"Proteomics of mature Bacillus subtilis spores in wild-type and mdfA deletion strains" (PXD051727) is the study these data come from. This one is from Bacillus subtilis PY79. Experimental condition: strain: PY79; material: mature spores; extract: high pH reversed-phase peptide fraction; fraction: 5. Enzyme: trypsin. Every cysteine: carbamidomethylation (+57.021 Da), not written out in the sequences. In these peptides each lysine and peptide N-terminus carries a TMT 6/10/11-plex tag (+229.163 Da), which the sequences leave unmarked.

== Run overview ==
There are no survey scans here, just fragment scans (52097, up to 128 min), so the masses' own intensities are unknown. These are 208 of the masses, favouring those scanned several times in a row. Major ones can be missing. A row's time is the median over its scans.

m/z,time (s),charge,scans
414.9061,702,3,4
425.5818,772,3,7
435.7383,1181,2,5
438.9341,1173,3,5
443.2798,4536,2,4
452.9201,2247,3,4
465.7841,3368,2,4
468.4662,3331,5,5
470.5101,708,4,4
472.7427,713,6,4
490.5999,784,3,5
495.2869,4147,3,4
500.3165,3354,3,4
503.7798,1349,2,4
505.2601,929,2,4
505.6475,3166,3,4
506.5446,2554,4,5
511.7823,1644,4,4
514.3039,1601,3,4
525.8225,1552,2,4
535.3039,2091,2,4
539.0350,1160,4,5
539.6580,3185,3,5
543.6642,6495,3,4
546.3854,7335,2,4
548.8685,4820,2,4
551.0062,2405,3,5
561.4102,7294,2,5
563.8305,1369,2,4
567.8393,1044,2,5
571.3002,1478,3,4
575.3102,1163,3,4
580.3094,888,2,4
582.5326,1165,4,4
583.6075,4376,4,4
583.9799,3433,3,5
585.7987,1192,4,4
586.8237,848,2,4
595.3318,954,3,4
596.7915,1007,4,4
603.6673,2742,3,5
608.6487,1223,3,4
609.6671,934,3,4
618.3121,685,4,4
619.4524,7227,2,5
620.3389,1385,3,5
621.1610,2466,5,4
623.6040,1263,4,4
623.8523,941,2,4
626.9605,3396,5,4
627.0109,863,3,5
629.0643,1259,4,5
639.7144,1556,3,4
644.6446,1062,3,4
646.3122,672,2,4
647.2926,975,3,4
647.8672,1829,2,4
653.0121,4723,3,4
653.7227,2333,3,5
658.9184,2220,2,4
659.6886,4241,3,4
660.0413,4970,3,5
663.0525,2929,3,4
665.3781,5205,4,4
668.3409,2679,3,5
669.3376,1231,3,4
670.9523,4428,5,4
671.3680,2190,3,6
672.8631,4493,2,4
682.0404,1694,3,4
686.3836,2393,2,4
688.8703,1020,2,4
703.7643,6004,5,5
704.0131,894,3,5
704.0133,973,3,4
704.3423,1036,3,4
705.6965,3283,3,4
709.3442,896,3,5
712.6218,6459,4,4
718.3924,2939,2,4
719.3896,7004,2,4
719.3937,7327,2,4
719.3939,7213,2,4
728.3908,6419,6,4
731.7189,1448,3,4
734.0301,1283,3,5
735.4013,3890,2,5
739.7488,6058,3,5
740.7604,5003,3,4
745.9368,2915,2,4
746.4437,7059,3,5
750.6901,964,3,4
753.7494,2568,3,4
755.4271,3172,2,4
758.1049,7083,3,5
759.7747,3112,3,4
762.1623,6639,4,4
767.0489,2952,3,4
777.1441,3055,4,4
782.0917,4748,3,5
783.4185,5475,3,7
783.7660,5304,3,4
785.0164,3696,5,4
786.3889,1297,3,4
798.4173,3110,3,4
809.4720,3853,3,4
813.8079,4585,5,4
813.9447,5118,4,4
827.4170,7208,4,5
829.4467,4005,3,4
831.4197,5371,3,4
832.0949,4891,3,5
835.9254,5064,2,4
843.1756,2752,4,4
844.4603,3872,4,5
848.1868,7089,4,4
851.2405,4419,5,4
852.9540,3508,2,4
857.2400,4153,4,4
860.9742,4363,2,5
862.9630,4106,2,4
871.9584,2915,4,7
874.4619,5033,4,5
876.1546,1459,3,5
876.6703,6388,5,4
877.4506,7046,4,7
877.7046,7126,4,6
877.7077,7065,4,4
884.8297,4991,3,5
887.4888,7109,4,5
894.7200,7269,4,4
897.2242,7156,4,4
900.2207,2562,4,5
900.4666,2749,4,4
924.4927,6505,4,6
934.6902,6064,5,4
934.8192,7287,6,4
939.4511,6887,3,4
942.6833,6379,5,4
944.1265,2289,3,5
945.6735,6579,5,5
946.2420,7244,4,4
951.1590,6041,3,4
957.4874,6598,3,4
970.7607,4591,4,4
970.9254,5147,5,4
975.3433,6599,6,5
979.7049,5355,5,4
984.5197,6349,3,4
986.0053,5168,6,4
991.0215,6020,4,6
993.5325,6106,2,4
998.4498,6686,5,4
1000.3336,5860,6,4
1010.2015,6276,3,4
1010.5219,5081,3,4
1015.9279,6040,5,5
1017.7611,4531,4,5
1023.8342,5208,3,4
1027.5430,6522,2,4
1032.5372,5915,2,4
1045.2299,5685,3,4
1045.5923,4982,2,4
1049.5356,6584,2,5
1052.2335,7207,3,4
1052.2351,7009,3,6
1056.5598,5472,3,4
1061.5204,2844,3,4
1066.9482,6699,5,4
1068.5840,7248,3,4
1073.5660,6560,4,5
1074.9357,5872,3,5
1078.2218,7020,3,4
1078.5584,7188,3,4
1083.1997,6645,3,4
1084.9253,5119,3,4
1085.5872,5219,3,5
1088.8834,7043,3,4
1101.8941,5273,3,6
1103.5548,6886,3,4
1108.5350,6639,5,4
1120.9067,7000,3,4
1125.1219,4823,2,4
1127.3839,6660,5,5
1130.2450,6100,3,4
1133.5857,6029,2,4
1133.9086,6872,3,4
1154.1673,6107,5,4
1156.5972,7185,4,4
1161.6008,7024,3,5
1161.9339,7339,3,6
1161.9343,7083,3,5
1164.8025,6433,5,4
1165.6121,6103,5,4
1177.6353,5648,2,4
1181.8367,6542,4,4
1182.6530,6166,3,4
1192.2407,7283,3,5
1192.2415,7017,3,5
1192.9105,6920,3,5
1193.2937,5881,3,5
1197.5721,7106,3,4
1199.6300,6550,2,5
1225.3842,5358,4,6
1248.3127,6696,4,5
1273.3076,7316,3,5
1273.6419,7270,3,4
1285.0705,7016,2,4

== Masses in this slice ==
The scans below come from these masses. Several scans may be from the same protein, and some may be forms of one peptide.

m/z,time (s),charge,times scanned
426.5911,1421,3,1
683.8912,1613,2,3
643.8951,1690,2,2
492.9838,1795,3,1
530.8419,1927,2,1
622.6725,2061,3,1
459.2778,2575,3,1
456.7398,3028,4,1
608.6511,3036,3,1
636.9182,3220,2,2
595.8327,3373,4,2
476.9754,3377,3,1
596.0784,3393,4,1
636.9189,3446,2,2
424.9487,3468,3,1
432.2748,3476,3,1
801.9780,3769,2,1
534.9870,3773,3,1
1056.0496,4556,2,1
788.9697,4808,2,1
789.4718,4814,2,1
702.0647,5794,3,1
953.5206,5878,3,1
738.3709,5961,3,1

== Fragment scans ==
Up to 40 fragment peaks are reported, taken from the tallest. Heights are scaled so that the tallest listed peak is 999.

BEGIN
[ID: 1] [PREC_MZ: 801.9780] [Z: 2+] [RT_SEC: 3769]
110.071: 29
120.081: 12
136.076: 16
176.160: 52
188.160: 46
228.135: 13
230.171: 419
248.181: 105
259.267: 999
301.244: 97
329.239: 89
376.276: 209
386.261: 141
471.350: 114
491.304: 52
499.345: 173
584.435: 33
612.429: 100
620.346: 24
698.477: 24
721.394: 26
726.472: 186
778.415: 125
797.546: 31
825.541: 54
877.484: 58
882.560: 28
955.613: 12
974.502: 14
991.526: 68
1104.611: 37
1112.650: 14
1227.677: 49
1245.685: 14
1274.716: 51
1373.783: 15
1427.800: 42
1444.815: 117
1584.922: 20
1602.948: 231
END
Explained peaks: {"y1 +K": 376.28, "y2 +D": 491.30, "y3 +E": 620.35, "y4 +T": 721.39, "y5 +G": 778.42, "y6 +V": 877.48, "y7 +N": 991.53, "y8 +L": 1104.61, "y10 +GL": 1274.72, "b1 +V": 329.24, "b2 +G": 386.26, "b3 +L": 499.35, "b4 +L": 612.43, "b5 +N": 726.47, "b6 +V": 825.54, "b7 +G": 882.56, "b9 +TE": 1112.65, "b10 +D": 1227.68, "y7-NH3": 974.50, "a1": 301.24, "a3": 471.35, "a4": 584.44, "a5": 698.48, "a6": 797.55, "precursor": 1602.95, "internal-LN": 228.14, "intact tag": 230.17}
Putative peptide: VGLLNVGTEDK [0.99]
Source protein: Phosphate acyltransferase (plsX, P71018)

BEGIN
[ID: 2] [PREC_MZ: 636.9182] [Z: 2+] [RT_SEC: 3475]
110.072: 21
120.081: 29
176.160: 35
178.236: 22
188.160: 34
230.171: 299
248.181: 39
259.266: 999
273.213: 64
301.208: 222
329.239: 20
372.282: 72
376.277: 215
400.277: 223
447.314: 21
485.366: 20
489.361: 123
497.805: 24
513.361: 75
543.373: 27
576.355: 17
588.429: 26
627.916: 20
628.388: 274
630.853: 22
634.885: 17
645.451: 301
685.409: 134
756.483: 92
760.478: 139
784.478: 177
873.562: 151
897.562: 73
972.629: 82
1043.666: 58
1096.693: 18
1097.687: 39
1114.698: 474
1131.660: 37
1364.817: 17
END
Explained peaks: {"y1 +K": 376.28, "y2 +I": 489.36, "y3 +V": 588.43, "y4 +G": 645.45, "y5 +D": 760.48, "y6 +I": 873.56, "y7 +V": 972.63, "b1 +A": 301.21, "b2 +V": 400.28, "b3 +I": 513.36, "b4 +D": 628.39, "b5 +G": 685.41, "b6 +V": 784.48, "b7 +I": 897.56, "a1": 273.21, "a2": 372.28, "a3": 485.37, "a6": 756.48, "precursor-H2O^2": 627.92, "intact tag": 230.17}
Putative peptide: AVIDGVIK [0.99]
Source protein: Phosphate acyltransferase (plsX, P71018)

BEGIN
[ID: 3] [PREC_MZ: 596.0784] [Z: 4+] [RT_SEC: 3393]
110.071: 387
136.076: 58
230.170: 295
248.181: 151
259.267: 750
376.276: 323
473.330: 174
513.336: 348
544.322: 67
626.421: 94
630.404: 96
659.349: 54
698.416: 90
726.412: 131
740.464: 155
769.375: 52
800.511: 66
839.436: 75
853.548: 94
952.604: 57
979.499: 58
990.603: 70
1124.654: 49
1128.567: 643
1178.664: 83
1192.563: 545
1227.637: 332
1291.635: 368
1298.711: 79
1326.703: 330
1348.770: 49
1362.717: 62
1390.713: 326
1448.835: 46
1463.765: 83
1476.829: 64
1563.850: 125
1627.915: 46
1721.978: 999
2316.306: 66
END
Explained peaks: {"y1 +K": 376.28, "y2 +H": 513.34, "y3 +L": 626.42, "y4 +N": 740.46, "y5 +L": 853.55, "y6 +H": 990.60, "b5": 726.41, "b9": 1192.56, "b10 +V": 1291.64, "b11 +V": 1390.71, "b9-CH4SO": 1128.57, "b10-CH4SO": 1227.64, "b11-CH4SO": 1326.70, "b12-CH4SO": 1463.77, "a5": 698.42, "immonium H": 110.07, "intact tag": 230.17}
Putative peptide: ARPGDM[Oxidation]GFDVVHLNLHK at M+1 [0.99]
Source protein: Probable glycine dehydrogenase (decarboxylating) subunit 2 (gcvPB, P54377)

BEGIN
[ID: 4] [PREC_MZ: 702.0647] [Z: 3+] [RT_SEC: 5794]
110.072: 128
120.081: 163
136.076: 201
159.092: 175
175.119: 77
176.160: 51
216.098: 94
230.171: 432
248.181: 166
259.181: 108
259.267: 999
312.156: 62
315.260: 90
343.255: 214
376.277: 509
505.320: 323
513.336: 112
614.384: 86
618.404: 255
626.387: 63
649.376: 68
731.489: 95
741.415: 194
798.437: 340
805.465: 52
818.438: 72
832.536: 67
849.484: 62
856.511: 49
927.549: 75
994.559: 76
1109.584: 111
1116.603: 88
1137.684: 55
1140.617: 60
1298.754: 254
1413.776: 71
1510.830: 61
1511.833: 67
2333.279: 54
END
Explained peaks: {"y1 +K": 376.28, "y2 +E": 505.32, "y3 +L": 618.40, "y4 +L": 731.49, "y5 +T": 832.54, "b1 +I": 343.26, "b3 +PW": 626.39, "b4 +N[Deamidated]": 741.42, "b5 +G": 798.44, "b7 +PV": 994.56, "b8 +D": 1109.58, "a1": 315.26, "internal-PVD": 312.16, "immonium Y": 136.08, "immonium W": 159.09, "intact tag": 230.17}
Putative peptide: IPWN[Deamidated]GPVDYTLLEK [0.99]
Source protein: Intracellular iron chaperone frataxin (fra, Q797E6)

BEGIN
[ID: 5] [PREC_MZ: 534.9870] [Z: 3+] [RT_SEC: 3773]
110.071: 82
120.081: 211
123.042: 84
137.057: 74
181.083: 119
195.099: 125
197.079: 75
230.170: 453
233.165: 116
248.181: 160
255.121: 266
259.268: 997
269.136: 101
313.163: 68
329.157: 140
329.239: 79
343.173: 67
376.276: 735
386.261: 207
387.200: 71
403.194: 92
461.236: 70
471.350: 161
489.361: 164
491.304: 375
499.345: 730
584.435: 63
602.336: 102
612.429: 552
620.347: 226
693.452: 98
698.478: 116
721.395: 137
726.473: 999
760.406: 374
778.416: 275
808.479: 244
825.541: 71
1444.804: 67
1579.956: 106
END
Same neutral mass as scan 1, at another charge and at about the same time. Recurring here: scan 1's b4, b5, b6, y1, y2, y3, y4 and y5.
Explained peaks: {"y1 +K": 376.28, "y2 +D": 491.30, "y3 +E": 620.35, "y4 +T": 721.40, "y5 +G": 778.42, "b1 +V": 329.24, "b2 +G": 386.26, "b3 +L": 499.35, "b4 +L": 612.43, "b5 +N": 726.47, "b6 +V": 825.54, "y3-H2O": 602.34, "y5-H2O": 760.41, "a3": 471.35, "a4": 584.44, "a5": 698.48, "intact tag": 230.17}
Putative peptide: VGLLNVGTEDK [0.99]
Source protein: Phosphate acyltransferase (plsX, P71018)

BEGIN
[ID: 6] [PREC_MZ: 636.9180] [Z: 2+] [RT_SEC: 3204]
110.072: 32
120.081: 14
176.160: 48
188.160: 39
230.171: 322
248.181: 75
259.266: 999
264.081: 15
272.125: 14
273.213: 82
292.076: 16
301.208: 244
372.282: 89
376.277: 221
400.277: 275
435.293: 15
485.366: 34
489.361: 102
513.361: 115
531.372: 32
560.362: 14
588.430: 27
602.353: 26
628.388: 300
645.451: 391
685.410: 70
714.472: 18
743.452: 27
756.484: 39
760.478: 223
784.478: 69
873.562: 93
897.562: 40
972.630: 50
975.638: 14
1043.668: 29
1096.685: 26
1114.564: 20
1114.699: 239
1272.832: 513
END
Same precursor as scan 2, but 5 min earlier. Recurring here: that scan's b7, y1, y2, y3, y4, y5, y6 and y7.
Explained peaks: {"y1 +K": 376.28, "y2 +I": 489.36, "y3 +V": 588.43, "y4 +G": 645.45, "y5 +D": 760.48, "y6 +I": 873.56, "y7 +V": 972.63, "b1 +A": 301.21, "b2 +V": 400.28, "b3 +I": 513.36, "b4 +D": 628.39, "b5 +G": 685.41, "b6 +V": 784.48, "b7 +I": 897.56, "y5-NH3": 743.45, "a1": 273.21, "a2": 372.28, "a3": 485.37, "a6": 756.48, "precursor": 1272.83, "internal-DGV": 272.13, "intact tag": 230.17}
Putative peptide: AVIDGVIK [0.99]
Source protein: Phosphate acyltransferase (plsX, P71018)

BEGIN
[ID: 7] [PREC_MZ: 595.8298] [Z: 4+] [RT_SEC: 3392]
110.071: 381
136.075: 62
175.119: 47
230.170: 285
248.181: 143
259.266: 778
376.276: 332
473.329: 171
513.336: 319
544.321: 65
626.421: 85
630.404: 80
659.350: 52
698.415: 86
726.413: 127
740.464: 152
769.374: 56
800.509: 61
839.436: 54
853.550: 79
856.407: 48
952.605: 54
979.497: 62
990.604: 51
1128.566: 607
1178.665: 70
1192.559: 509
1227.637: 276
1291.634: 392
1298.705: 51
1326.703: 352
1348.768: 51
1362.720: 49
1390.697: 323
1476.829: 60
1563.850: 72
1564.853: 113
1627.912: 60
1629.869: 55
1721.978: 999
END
Explained peaks: {"y1 +K": 376.28, "y2 +H": 513.34, "y3 +L": 626.42, "y4 +N": 740.46, "y5 +L": 853.55, "y6 +H": 990.60, "b5": 726.41, "b9": 1192.56, "b10 +V": 1291.63, "b11 +V": 1390.70, "b9-CH4SO": 1128.57, "b10-CH4SO": 1227.64, "b11-CH4SO": 1326.70, "a5": 698.42, "immonium H": 110.07, "intact tag": 230.17}
Putative peptide: ARPGDM[Oxidation]GFDVVHLNLHK [0.99]
Source protein: Probable glycine dehydrogenase (decarboxylating) subunit 2 (gcvPB, P54377)

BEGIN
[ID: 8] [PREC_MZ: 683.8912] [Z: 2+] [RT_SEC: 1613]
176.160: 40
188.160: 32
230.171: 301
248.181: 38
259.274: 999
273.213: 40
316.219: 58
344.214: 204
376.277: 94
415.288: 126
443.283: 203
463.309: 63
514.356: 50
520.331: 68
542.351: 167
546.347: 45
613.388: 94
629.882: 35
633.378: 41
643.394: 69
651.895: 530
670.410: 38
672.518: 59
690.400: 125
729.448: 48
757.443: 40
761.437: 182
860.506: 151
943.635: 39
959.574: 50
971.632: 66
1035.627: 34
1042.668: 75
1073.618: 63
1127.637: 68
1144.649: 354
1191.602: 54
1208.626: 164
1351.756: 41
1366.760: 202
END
Explained peaks: {"y1 +K": 376.28, "y2 +S": 463.31, "b1 +N": 344.21, "b2 +V": 443.28, "b3 +V": 542.35, "b4 +A": 613.39, "b5 +G": 670.41, "b6 +S": 757.44, "y3-CH4SO": 546.35, "y4-CH4SO": 633.38, "y5-CH4SO": 690.40, "y6-CH4SO": 761.44, "y7-CH4SO": 860.51, "y8-CH4SO": 959.57, "a1": 316.22, "a2": 415.29, "a3": 514.36, "a6": 729.45, "precursor-CH4SO^2": 651.90, "intact tag": 230.17}
Putative peptide: NVVAGSM[Oxidation]SK [0.99]
Source protein: Phosphoribosylaminoimidazole-succinocarboxamide synthase (purC, P12046)

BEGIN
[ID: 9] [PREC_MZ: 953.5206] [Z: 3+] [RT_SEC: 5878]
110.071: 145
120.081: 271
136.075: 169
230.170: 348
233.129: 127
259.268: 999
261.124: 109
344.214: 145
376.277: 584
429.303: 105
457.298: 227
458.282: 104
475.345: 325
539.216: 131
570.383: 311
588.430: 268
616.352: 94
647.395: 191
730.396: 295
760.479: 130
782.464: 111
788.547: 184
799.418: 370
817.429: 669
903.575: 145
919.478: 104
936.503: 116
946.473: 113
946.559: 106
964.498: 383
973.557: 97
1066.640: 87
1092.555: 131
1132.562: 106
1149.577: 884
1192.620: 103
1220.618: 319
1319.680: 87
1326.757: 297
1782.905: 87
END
Explained peaks: {"y1 +K": 376.28, "y4 +GVD": 647.40, "y5 +I": 760.48, "y6 +W": 946.56, "b1 +N": 344.21, "b2 +L": 457.30, "b3 +I": 570.38, "b5 +PD": 782.46, "y19-H2O^2": 1192.62, "a2": 429.30, "immonium H": 110.07, "immonium Y": 136.08, "intact tag": 230.17}
Putative peptide: NLIPDLTGYTDEHTLWIGVDK [0.90]
Source protein: Thiamine pyrophosphokinase (thiN, O34664)

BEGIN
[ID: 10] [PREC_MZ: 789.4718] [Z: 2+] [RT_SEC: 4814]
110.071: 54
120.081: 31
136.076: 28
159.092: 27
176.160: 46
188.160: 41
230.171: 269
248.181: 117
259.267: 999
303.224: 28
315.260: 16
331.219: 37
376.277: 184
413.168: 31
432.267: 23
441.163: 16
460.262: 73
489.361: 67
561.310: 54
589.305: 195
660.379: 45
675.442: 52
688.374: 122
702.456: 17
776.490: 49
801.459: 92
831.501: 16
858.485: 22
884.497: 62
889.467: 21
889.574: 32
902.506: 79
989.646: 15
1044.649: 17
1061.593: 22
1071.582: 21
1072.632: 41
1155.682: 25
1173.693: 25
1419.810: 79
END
Explained peaks: {"y1 +K": 376.28, "y2 +I": 489.36, "y3 +W": 675.44, "y4 +T": 776.49, "y5 +L": 889.57, "b1 +T": 331.22, "b2 +E": 460.26, "b3 +E": 589.31, "b4 +V": 688.37, "b5 +L": 801.46, "b6 +T": 902.51, "b6-H2O": 884.50, "a1": 303.22, "a2": 432.27, "a3": 561.31, "a4": 660.38, "immonium W": 159.09, "intact tag": 230.17}
Putative peptide: TEEVLTWIK at M+1 [0.99]
Source protein: Intracellular iron chaperone frataxin (fra, Q797E6)

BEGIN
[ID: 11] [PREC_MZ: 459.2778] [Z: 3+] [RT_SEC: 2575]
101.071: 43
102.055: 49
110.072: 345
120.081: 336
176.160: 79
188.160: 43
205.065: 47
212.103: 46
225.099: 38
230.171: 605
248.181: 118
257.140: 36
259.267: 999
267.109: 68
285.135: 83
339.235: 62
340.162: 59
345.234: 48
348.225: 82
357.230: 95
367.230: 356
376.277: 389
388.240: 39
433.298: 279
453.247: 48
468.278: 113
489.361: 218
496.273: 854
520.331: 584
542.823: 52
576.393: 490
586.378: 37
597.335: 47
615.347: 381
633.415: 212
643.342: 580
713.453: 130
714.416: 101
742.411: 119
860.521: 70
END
Explained peaks: {"y1 +K": 376.28, "y2 +G": 433.30, "y3 +S": 520.33, "y4 +L": 633.42, "b1 +H": 367.23, "b2 +E": 496.27, "b3 +F": 643.34, "b4 +V": 742.41, "a1": 339.24, "a2": 468.28, "a3": 615.35, "a4": 714.42, "immonium E": 102.06, "immonium H": 110.07, "immonium F": 120.08, "intact tag": 230.17}
Putative peptide: HEFVLSGK at M+1 [0.99]
Source protein: Probable glycine dehydrogenase (decarboxylating) subunit 2 (gcvPB, P54377)

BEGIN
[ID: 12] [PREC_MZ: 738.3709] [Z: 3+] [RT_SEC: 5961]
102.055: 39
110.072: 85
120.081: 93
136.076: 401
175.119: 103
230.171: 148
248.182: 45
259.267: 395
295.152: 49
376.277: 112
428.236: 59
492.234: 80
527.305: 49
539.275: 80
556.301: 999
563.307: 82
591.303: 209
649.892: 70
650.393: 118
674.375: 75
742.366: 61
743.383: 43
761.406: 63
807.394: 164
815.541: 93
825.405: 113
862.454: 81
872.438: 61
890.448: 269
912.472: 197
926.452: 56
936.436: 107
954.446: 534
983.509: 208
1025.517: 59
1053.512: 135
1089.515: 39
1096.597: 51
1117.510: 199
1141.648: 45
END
Explained peaks: {"y1 +R": 175.12, "y4 +PFH": 556.30, "y6 +AD": 742.37, "y8 +GI": 912.47, "y9 +A": 983.51, "y10 +L": 1096.60, "b2 +M[Oxidation]D": 492.23, "b3 +V": 591.30, "b5 +FS": 825.41, "b6 +E": 954.45, "b7 +Y": 1117.51, "y2-NH3": 295.15, "y4-NH3": 539.28, "b2-CH4SO": 428.24, "b3-CH4SO": 527.31, "b4-CH4SO": 674.38, "b5-CH4SO": 761.41, "b5-H2O": 807.39, "b6-CH4SO": 890.45, "b6-H2O": 936.44, "b7-CH4SO": 1053.51, "a3": 563.31, "a6": 926.45, "a7": 1089.52, "immonium E": 102.06, "immonium H": 110.07, "immonium F": 120.08, "immonium Y": 136.08, "intact tag": 230.17}
Putative peptide: M[Oxidation]DVFSEYLAGIADPFHR [0.99]
Source protein: Intracellular iron chaperone frataxin (fra, Q797E6)

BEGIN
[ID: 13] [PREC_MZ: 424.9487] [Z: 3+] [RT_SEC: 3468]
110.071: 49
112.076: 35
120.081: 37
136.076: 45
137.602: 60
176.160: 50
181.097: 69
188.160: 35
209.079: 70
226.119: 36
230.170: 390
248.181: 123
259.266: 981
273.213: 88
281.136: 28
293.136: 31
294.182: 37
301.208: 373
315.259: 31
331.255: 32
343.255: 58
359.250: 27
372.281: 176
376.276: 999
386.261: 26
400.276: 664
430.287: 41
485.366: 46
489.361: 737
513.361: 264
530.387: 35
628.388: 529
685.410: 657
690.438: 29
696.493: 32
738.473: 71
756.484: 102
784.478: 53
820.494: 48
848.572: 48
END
The same neutral mass as scan 2, in a different charge state and at about the same time. Recurring here: scan 2's b1, b2, b3, b4, b5, b6, y1 and y2.
Explained peaks: {"y1 +K": 376.28, "y2 +I": 489.36, "b1 +A": 301.21, "b2 +V": 400.28, "b3 +I": 513.36, "b4 +D": 628.39, "b5 +G": 685.41, "b6 +V": 784.48, "y1-NH3": 359.25, "a1": 273.21, "a2": 372.28, "a3": 485.37, "a6": 756.48, "intact tag": 230.17}
Putative peptide: AVIDGVIK [0.99]
Source protein: Phosphate acyltransferase (plsX, P71018)

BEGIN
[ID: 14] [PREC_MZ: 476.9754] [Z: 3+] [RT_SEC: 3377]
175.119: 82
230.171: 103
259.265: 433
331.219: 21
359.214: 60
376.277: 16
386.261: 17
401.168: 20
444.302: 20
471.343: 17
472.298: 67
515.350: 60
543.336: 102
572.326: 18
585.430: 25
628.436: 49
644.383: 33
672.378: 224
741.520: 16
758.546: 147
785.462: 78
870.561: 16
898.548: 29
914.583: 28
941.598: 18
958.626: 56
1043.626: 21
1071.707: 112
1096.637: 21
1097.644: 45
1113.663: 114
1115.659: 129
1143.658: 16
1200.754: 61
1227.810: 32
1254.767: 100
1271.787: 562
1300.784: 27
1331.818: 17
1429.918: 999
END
Explained peaks: {"y1 +K": 376.28, "y7": 870.56, "b1 +T": 331.22, "b2 +I": 444.30, "b7": 898.55, "intact tag": 230.17}
Putative peptide: TINIVAGGPK at M+1 [0.25] or RLKGNNIR [0.05] or none of these [0.70]
Source protein: Thiamine pyrophosphokinase (thiN, O34664), if the peptide is right

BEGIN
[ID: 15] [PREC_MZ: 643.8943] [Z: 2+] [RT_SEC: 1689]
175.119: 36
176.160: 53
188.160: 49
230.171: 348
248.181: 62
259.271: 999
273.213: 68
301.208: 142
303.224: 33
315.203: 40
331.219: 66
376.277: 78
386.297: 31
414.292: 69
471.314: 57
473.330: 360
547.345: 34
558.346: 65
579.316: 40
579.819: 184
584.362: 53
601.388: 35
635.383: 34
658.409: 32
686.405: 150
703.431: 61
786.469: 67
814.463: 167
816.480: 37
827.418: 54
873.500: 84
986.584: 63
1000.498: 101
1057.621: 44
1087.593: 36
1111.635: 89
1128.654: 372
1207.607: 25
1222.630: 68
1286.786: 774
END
Explained peaks: {"y1 +K": 376.28, "y2 +P": 473.33, "y3 +Q": 601.39, "y5 +SQ": 816.48, "y6 +G": 873.50, "y7 +L": 986.58, "b1 +A": 301.21, "b2 +L": 414.29, "b3 +G": 471.31, "b4 +S": 558.35, "b5 +Q": 686.41, "b6 +Q": 814.46, "y3-NH3": 584.36, "a1": 273.21, "a2": 386.30, "a5": 658.41, "a6": 786.47, "precursor-NH3^2": 635.38, "precursor": 1286.79, "intact tag": 230.17}
Putative peptide: ALGSQQPK [0.99]
Source protein: DNA primase (dnaG, P05096)

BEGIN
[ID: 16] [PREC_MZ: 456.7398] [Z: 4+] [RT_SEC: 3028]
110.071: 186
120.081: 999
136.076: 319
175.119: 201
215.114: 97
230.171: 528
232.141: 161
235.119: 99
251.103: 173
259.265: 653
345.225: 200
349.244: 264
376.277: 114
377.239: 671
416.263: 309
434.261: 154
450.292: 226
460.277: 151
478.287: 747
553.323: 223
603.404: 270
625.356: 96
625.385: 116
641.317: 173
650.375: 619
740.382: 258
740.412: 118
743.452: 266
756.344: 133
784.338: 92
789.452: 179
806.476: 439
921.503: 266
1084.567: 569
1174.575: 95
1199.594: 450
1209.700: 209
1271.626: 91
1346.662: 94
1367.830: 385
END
Explained peaks: {"y1 +R": 175.12, "y2 +G": 232.14, "y3 +I": 345.23, "y4 +A": 416.26, "y5 +H": 553.32, "y6 +P": 650.38, "y7 +R": 806.48, "y8 +D": 921.50, "y9 +Y": 1084.57, "y10 +D": 1199.59, "y11 +F": 1346.66, "b1 +F": 377.24, "b2 +T": 478.29, "b3 +F": 625.36, "b4 +D": 740.38, "b7 +YDR": 1174.58, "b8 +P": 1271.63, "y2-NH3": 215.11, "y7-NH3": 789.45, "b2-H2O": 460.28, "a1": 349.24, "a2": 450.29, "internal-PH": 235.12, "immonium H": 110.07, "immonium F": 120.08, "immonium Y": 136.08, "intact tag": 230.17}
Putative peptide: FTFDYDRPHAIGR [0.99]
Source protein: Probable glycine dehydrogenase (decarboxylating) subunit 2 (gcvPB, P54377)

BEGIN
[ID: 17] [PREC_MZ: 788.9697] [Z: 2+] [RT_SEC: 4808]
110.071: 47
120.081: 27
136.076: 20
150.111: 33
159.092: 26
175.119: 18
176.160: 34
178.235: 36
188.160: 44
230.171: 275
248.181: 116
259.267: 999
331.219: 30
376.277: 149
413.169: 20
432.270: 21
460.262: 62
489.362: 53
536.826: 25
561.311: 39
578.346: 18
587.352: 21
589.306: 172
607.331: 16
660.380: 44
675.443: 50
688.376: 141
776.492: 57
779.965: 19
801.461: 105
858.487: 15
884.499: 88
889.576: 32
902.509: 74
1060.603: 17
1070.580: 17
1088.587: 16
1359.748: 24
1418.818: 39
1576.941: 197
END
Explained peaks: {"y1 +K": 376.28, "y2 +I": 489.36, "y3 +W": 675.44, "y4 +T": 776.49, "y5 +L": 889.58, "b1 +T": 331.22, "b2 +E": 460.26, "b3 +E": 589.31, "b4 +V": 688.38, "b5 +L": 801.46, "b6 +T": 902.51, "b7 +W": 1088.59, "b6-H2O": 884.50, "b7-H2O": 1070.58, "a2": 432.27, "a3": 561.31, "a4": 660.38, "precursor-H2O^2": 779.97, "precursor": 1576.94, "immonium W": 159.09, "intact tag": 230.17}
Putative peptide: TEEVLTWIK [0.99]
Source protein: Intracellular iron chaperone frataxin (fra, Q797E6)

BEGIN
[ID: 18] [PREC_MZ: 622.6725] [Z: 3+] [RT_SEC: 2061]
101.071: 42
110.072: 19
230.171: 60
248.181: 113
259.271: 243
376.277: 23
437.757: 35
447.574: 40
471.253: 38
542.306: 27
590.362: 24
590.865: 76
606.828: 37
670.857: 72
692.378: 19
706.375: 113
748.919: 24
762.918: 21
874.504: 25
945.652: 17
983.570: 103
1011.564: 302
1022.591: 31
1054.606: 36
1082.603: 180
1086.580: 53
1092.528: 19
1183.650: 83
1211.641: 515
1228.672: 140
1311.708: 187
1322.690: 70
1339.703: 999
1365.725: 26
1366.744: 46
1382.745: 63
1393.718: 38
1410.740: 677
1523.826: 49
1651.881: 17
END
Explained peaks: no assignments
Putative peptide: none found

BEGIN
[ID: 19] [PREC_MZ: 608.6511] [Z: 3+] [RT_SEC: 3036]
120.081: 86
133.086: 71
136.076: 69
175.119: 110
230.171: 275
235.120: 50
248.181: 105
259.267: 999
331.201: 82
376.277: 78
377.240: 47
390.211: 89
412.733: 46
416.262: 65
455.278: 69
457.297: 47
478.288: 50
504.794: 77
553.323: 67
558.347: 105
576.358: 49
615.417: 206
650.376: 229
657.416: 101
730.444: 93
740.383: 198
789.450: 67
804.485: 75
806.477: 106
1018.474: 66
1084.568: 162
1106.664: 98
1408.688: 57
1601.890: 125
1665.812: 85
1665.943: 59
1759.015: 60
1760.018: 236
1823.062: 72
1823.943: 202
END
Same neutral mass as scan 16, in a different charge state and at about the same time. Recurring here: scan 16's b2, b4, y1, y4, y5, y6, y7 and y9.
Explained peaks: {"y1 +R": 175.12, "y4 +AIG": 416.26, "y5 +H": 553.32, "y6 +P": 650.38, "y7 +R": 806.48, "y9 +YD": 1084.57, "b1 +F": 377.24, "b2 +T": 478.29, "b4 +FD": 740.38, "b6 +YD": 1018.47, "b9 +RPH": 1408.69, "y7-NH3": 789.45, "precursor": 1823.94, "immonium F": 120.08, "immonium Y": 136.08, "intact tag": 230.17}
Putative peptide: FTFDYDRPHAIGR [0.99]
Source protein: Probable glycine dehydrogenase (decarboxylating) subunit 2 (gcvPB, P54377)

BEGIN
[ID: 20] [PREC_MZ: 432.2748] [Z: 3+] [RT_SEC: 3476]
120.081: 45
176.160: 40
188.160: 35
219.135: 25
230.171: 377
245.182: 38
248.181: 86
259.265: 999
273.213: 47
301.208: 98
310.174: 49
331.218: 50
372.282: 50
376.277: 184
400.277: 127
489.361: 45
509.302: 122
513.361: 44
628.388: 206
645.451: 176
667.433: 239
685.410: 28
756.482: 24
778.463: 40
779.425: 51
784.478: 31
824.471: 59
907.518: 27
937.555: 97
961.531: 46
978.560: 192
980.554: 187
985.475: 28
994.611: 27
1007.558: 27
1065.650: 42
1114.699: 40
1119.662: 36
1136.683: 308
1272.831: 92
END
Explained peaks: no assignments
Putative peptide: none found

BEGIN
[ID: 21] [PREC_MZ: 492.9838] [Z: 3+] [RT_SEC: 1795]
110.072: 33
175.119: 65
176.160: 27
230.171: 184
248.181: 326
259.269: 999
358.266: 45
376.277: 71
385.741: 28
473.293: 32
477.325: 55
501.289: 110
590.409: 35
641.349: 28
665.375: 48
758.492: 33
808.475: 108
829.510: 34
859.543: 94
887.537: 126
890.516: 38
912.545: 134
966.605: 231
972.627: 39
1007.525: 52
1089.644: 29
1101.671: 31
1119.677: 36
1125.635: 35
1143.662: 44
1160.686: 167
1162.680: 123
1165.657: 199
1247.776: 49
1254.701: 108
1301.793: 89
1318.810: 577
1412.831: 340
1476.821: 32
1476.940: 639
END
Explained peaks: {"y1 +K": 376.28, "y2 +T": 477.33, "y3 +L": 590.41, "y6 +GNE": 890.52, "b3 +KGN": 758.49, "b4 +E": 887.54, "b6 +LT": 1101.67, "y1-H2O": 358.27, "a4": 859.54, "precursor": 1476.94, "intact tag": 230.17}
Putative peptide: KGNELTK [0.90]
Source protein: Phosphate acyltransferase (plsX, P71018)

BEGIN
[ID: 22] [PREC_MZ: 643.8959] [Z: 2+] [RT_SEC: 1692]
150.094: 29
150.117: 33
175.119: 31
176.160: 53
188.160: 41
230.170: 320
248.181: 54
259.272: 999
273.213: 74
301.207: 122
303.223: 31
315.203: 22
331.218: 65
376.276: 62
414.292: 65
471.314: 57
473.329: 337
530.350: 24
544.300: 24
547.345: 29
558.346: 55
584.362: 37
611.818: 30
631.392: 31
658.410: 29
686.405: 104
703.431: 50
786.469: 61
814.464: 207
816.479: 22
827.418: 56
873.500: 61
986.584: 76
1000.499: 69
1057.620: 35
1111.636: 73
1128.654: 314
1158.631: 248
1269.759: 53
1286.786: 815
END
The same precursor as scan 15 and at about the same time. The peaks in common include that scan's b4, b5, b6, y1, y2, y5, y6 and y7.
Explained peaks: {"y1 +K": 376.28, "y2 +P": 473.33, "y5 +SQQ": 816.48, "y6 +G": 873.50, "y7 +L": 986.58, "b1 +A": 301.21, "b2 +L": 414.29, "b3 +G": 471.31, "b4 +S": 558.35, "b5 +Q": 686.41, "b6 +Q": 814.46, "y3-NH3": 584.36, "a1": 273.21, "a4": 530.35, "a5": 658.41, "a6": 786.47, "precursor": 1286.79, "intact tag": 230.17}
Putative peptide: ALGSQQPK [0.99]
Source protein: DNA primase (dnaG, P05096)

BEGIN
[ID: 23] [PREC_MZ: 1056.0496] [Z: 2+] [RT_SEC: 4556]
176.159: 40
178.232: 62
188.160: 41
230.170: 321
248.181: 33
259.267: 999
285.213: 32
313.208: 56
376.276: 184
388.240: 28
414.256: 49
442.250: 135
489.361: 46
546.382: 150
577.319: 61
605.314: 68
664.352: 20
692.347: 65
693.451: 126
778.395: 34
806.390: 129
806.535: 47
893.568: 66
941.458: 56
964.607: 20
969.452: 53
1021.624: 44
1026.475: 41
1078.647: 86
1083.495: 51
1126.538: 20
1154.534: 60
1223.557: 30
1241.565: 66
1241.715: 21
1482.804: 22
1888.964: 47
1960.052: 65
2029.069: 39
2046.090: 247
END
Explained peaks: {"y1 +K": 376.28, "y2 +L": 489.36, "y3 +G": 546.38, "y4 +F": 693.45, "y5 +L": 806.54, "y6 +S": 893.57, "y7 +A": 964.61, "y8 +G": 1021.62, "y9 +G": 1078.65, "y10 +Y": 1241.72, "b2-CH4SO": 442.25, "b3-CH4SO": 605.31, "b4-CH4SO": 692.35, "b5-CH4SO": 806.39, "b6-CH4SO": 969.45, "b7-CH4SO": 1026.48, "b8-CH4SO": 1083.50, "b9-CH4SO": 1154.53, "b10-CH4SO": 1241.57, "intact tag": 230.17}
Putative peptide: M[Oxidation]EYSNYGGASLFGLK [0.99]
Source protein: Phosphate acyltransferase (plsX, P71018)

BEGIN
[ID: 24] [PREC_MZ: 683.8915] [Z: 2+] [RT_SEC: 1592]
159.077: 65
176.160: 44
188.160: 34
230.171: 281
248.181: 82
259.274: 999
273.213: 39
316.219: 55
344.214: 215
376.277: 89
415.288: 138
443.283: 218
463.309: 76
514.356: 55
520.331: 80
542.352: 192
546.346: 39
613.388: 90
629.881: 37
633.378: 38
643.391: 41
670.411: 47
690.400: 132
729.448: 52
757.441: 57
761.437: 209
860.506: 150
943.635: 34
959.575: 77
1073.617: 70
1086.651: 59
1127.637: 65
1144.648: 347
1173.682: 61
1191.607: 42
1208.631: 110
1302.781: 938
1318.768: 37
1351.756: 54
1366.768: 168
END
The same precursor as scan 8 and at about the same time. Recurring here: that scan's b1, b2, b3, b4, b5, b6, y1 and y2.
Explained peaks: {"y1 +K": 376.28, "y2 +S": 463.31, "b1 +N": 344.21, "b2 +V": 443.28, "b3 +V": 542.35, "b4 +A": 613.39, "b5 +G": 670.41, "b6 +S": 757.44, "y3-CH4SO": 546.35, "y4-CH4SO": 633.38, "y5-CH4SO": 690.40, "y6-CH4SO": 761.44, "y7-CH4SO": 860.51, "y8-CH4SO": 959.58, "a1": 316.22, "a2": 415.29, "a3": 514.36, "a6": 729.45, "intact tag": 230.17}
Putative peptide: NVVAGSM[Oxidation]SK [0.99]
Source protein: Phosphoribosylaminoimidazole-succinocarboxamide synthase (purC, P12046)

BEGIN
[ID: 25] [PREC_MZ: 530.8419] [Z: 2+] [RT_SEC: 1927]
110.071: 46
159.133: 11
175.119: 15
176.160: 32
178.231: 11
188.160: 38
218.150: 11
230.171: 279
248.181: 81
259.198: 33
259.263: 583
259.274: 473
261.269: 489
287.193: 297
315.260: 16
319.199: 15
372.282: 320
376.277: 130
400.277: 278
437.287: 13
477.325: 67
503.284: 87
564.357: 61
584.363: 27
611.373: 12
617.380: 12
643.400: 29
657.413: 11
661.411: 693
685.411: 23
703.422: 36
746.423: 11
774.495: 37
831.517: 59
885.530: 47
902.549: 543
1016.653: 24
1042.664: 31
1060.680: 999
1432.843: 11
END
Explained peaks: {"y1 +R": 175.12, "y5": 661.41, "y6 +I": 774.50, "b1 +G": 287.19, "b2 +I": 400.28, "a1": 259.20, "a2": 372.28, "precursor": 1060.68, "intact tag": 230.17}
Putative peptide: GILIM[Oxidation]IR [0.90]
Source protein: Thiamine pyrophosphokinase (thiN, O34664)

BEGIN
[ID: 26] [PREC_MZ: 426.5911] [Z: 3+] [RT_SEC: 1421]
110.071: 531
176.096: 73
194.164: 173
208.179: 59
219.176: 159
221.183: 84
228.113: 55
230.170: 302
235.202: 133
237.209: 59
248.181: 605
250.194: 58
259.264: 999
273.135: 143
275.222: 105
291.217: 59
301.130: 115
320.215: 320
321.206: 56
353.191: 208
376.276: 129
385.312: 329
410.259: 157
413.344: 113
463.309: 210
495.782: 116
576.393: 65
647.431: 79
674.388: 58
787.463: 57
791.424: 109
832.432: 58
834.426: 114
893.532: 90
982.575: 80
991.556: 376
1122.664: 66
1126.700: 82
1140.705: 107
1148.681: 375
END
Explained peaks: {"y1 +K": 376.28, "y2 +S": 463.31, "y3 +L": 576.39, "y4 +A": 647.43, "y6-H2O": 893.53, "immonium H": 110.07, "intact tag": 230.17}
Putative peptide: HYTALSK [0.99]
Source protein: Probable glycine dehydrogenase (decarboxylating) subunit 2 (gcvPB, P54377)

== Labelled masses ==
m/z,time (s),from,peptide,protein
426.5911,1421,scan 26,HYTALSK,gcvPB
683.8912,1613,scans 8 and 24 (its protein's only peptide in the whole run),NVVAGSM[Oxidation]SK,purC (rests on one peptide)
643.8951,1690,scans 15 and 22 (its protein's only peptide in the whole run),ALGSQQPK,dnaG (rests on one peptide)
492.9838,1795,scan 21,KGNELTK,plsX
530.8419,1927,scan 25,GILIM[Oxidation]IR,thiN
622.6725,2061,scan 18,no label,-
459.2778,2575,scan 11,HEFVLSGK at M+1,gcvPB
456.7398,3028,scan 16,FTFDYDRPHAIGR,gcvPB
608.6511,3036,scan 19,FTFDYDRPHAIGR,gcvPB
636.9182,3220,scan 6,AVIDGVIK,plsX
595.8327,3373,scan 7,ARPGDM[Oxidation]GFDVVHLNLHK,gcvPB
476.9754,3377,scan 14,TINIVAGGPK at M+1 (only a guess),"thiN, if the peptide is right"
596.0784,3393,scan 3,ARPGDM[Oxidation]GFDVVHLNLHK at M+1,gcvPB
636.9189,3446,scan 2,AVIDGVIK,plsX
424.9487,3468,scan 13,AVIDGVIK,plsX
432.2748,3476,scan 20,no label,-
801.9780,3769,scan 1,VGLLNVGTEDK,plsX
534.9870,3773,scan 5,VGLLNVGTEDK,plsX
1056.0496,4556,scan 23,M[Oxidation]EYSNYGGASLFGLK,plsX
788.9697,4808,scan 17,TEEVLTWIK,fra
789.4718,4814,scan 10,TEEVLTWIK at M+1,fra
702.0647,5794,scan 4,IPWN[Deamidated]GPVDYTLLEK,fra
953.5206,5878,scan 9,NLIPDLTGYTDEHTLWIGVDK,thiN
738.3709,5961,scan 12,M[Oxidation]DVFSEYLAGIADPFHR,fra

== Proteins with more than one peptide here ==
- Scans 1, 2, 5, 6, 13, 21 and 23: 4 peptides of Phosphate acyltransferase (plsX, P71018). These scans cover residues 16-23, 173-190 and 274-288 of its 333 residues.
- Scans 3, 7, 11, 16, 19 and 26: 4 peptides of Probable glycine dehydrogenase (decarboxylating) subunit 2 (gcvPB, P54377). These scans cover residues 59-65, 257-273, 311-323 and 381-388 of its 488 residues.
- Scans 4, 10, 12 and 17: 3 peptides of Intracellular iron chaperone frataxin (fra, Q797E6). These scans cover residues 1-17, 20-28 and 92-105 of its 123 residues.
- Scans 9 and 25: 2 peptides of Thiamine pyrophosphokinase (thiN, O34664). These scans cover residues 13-33 and 205-211 of its 214 residues. Scan 14 may belong here too.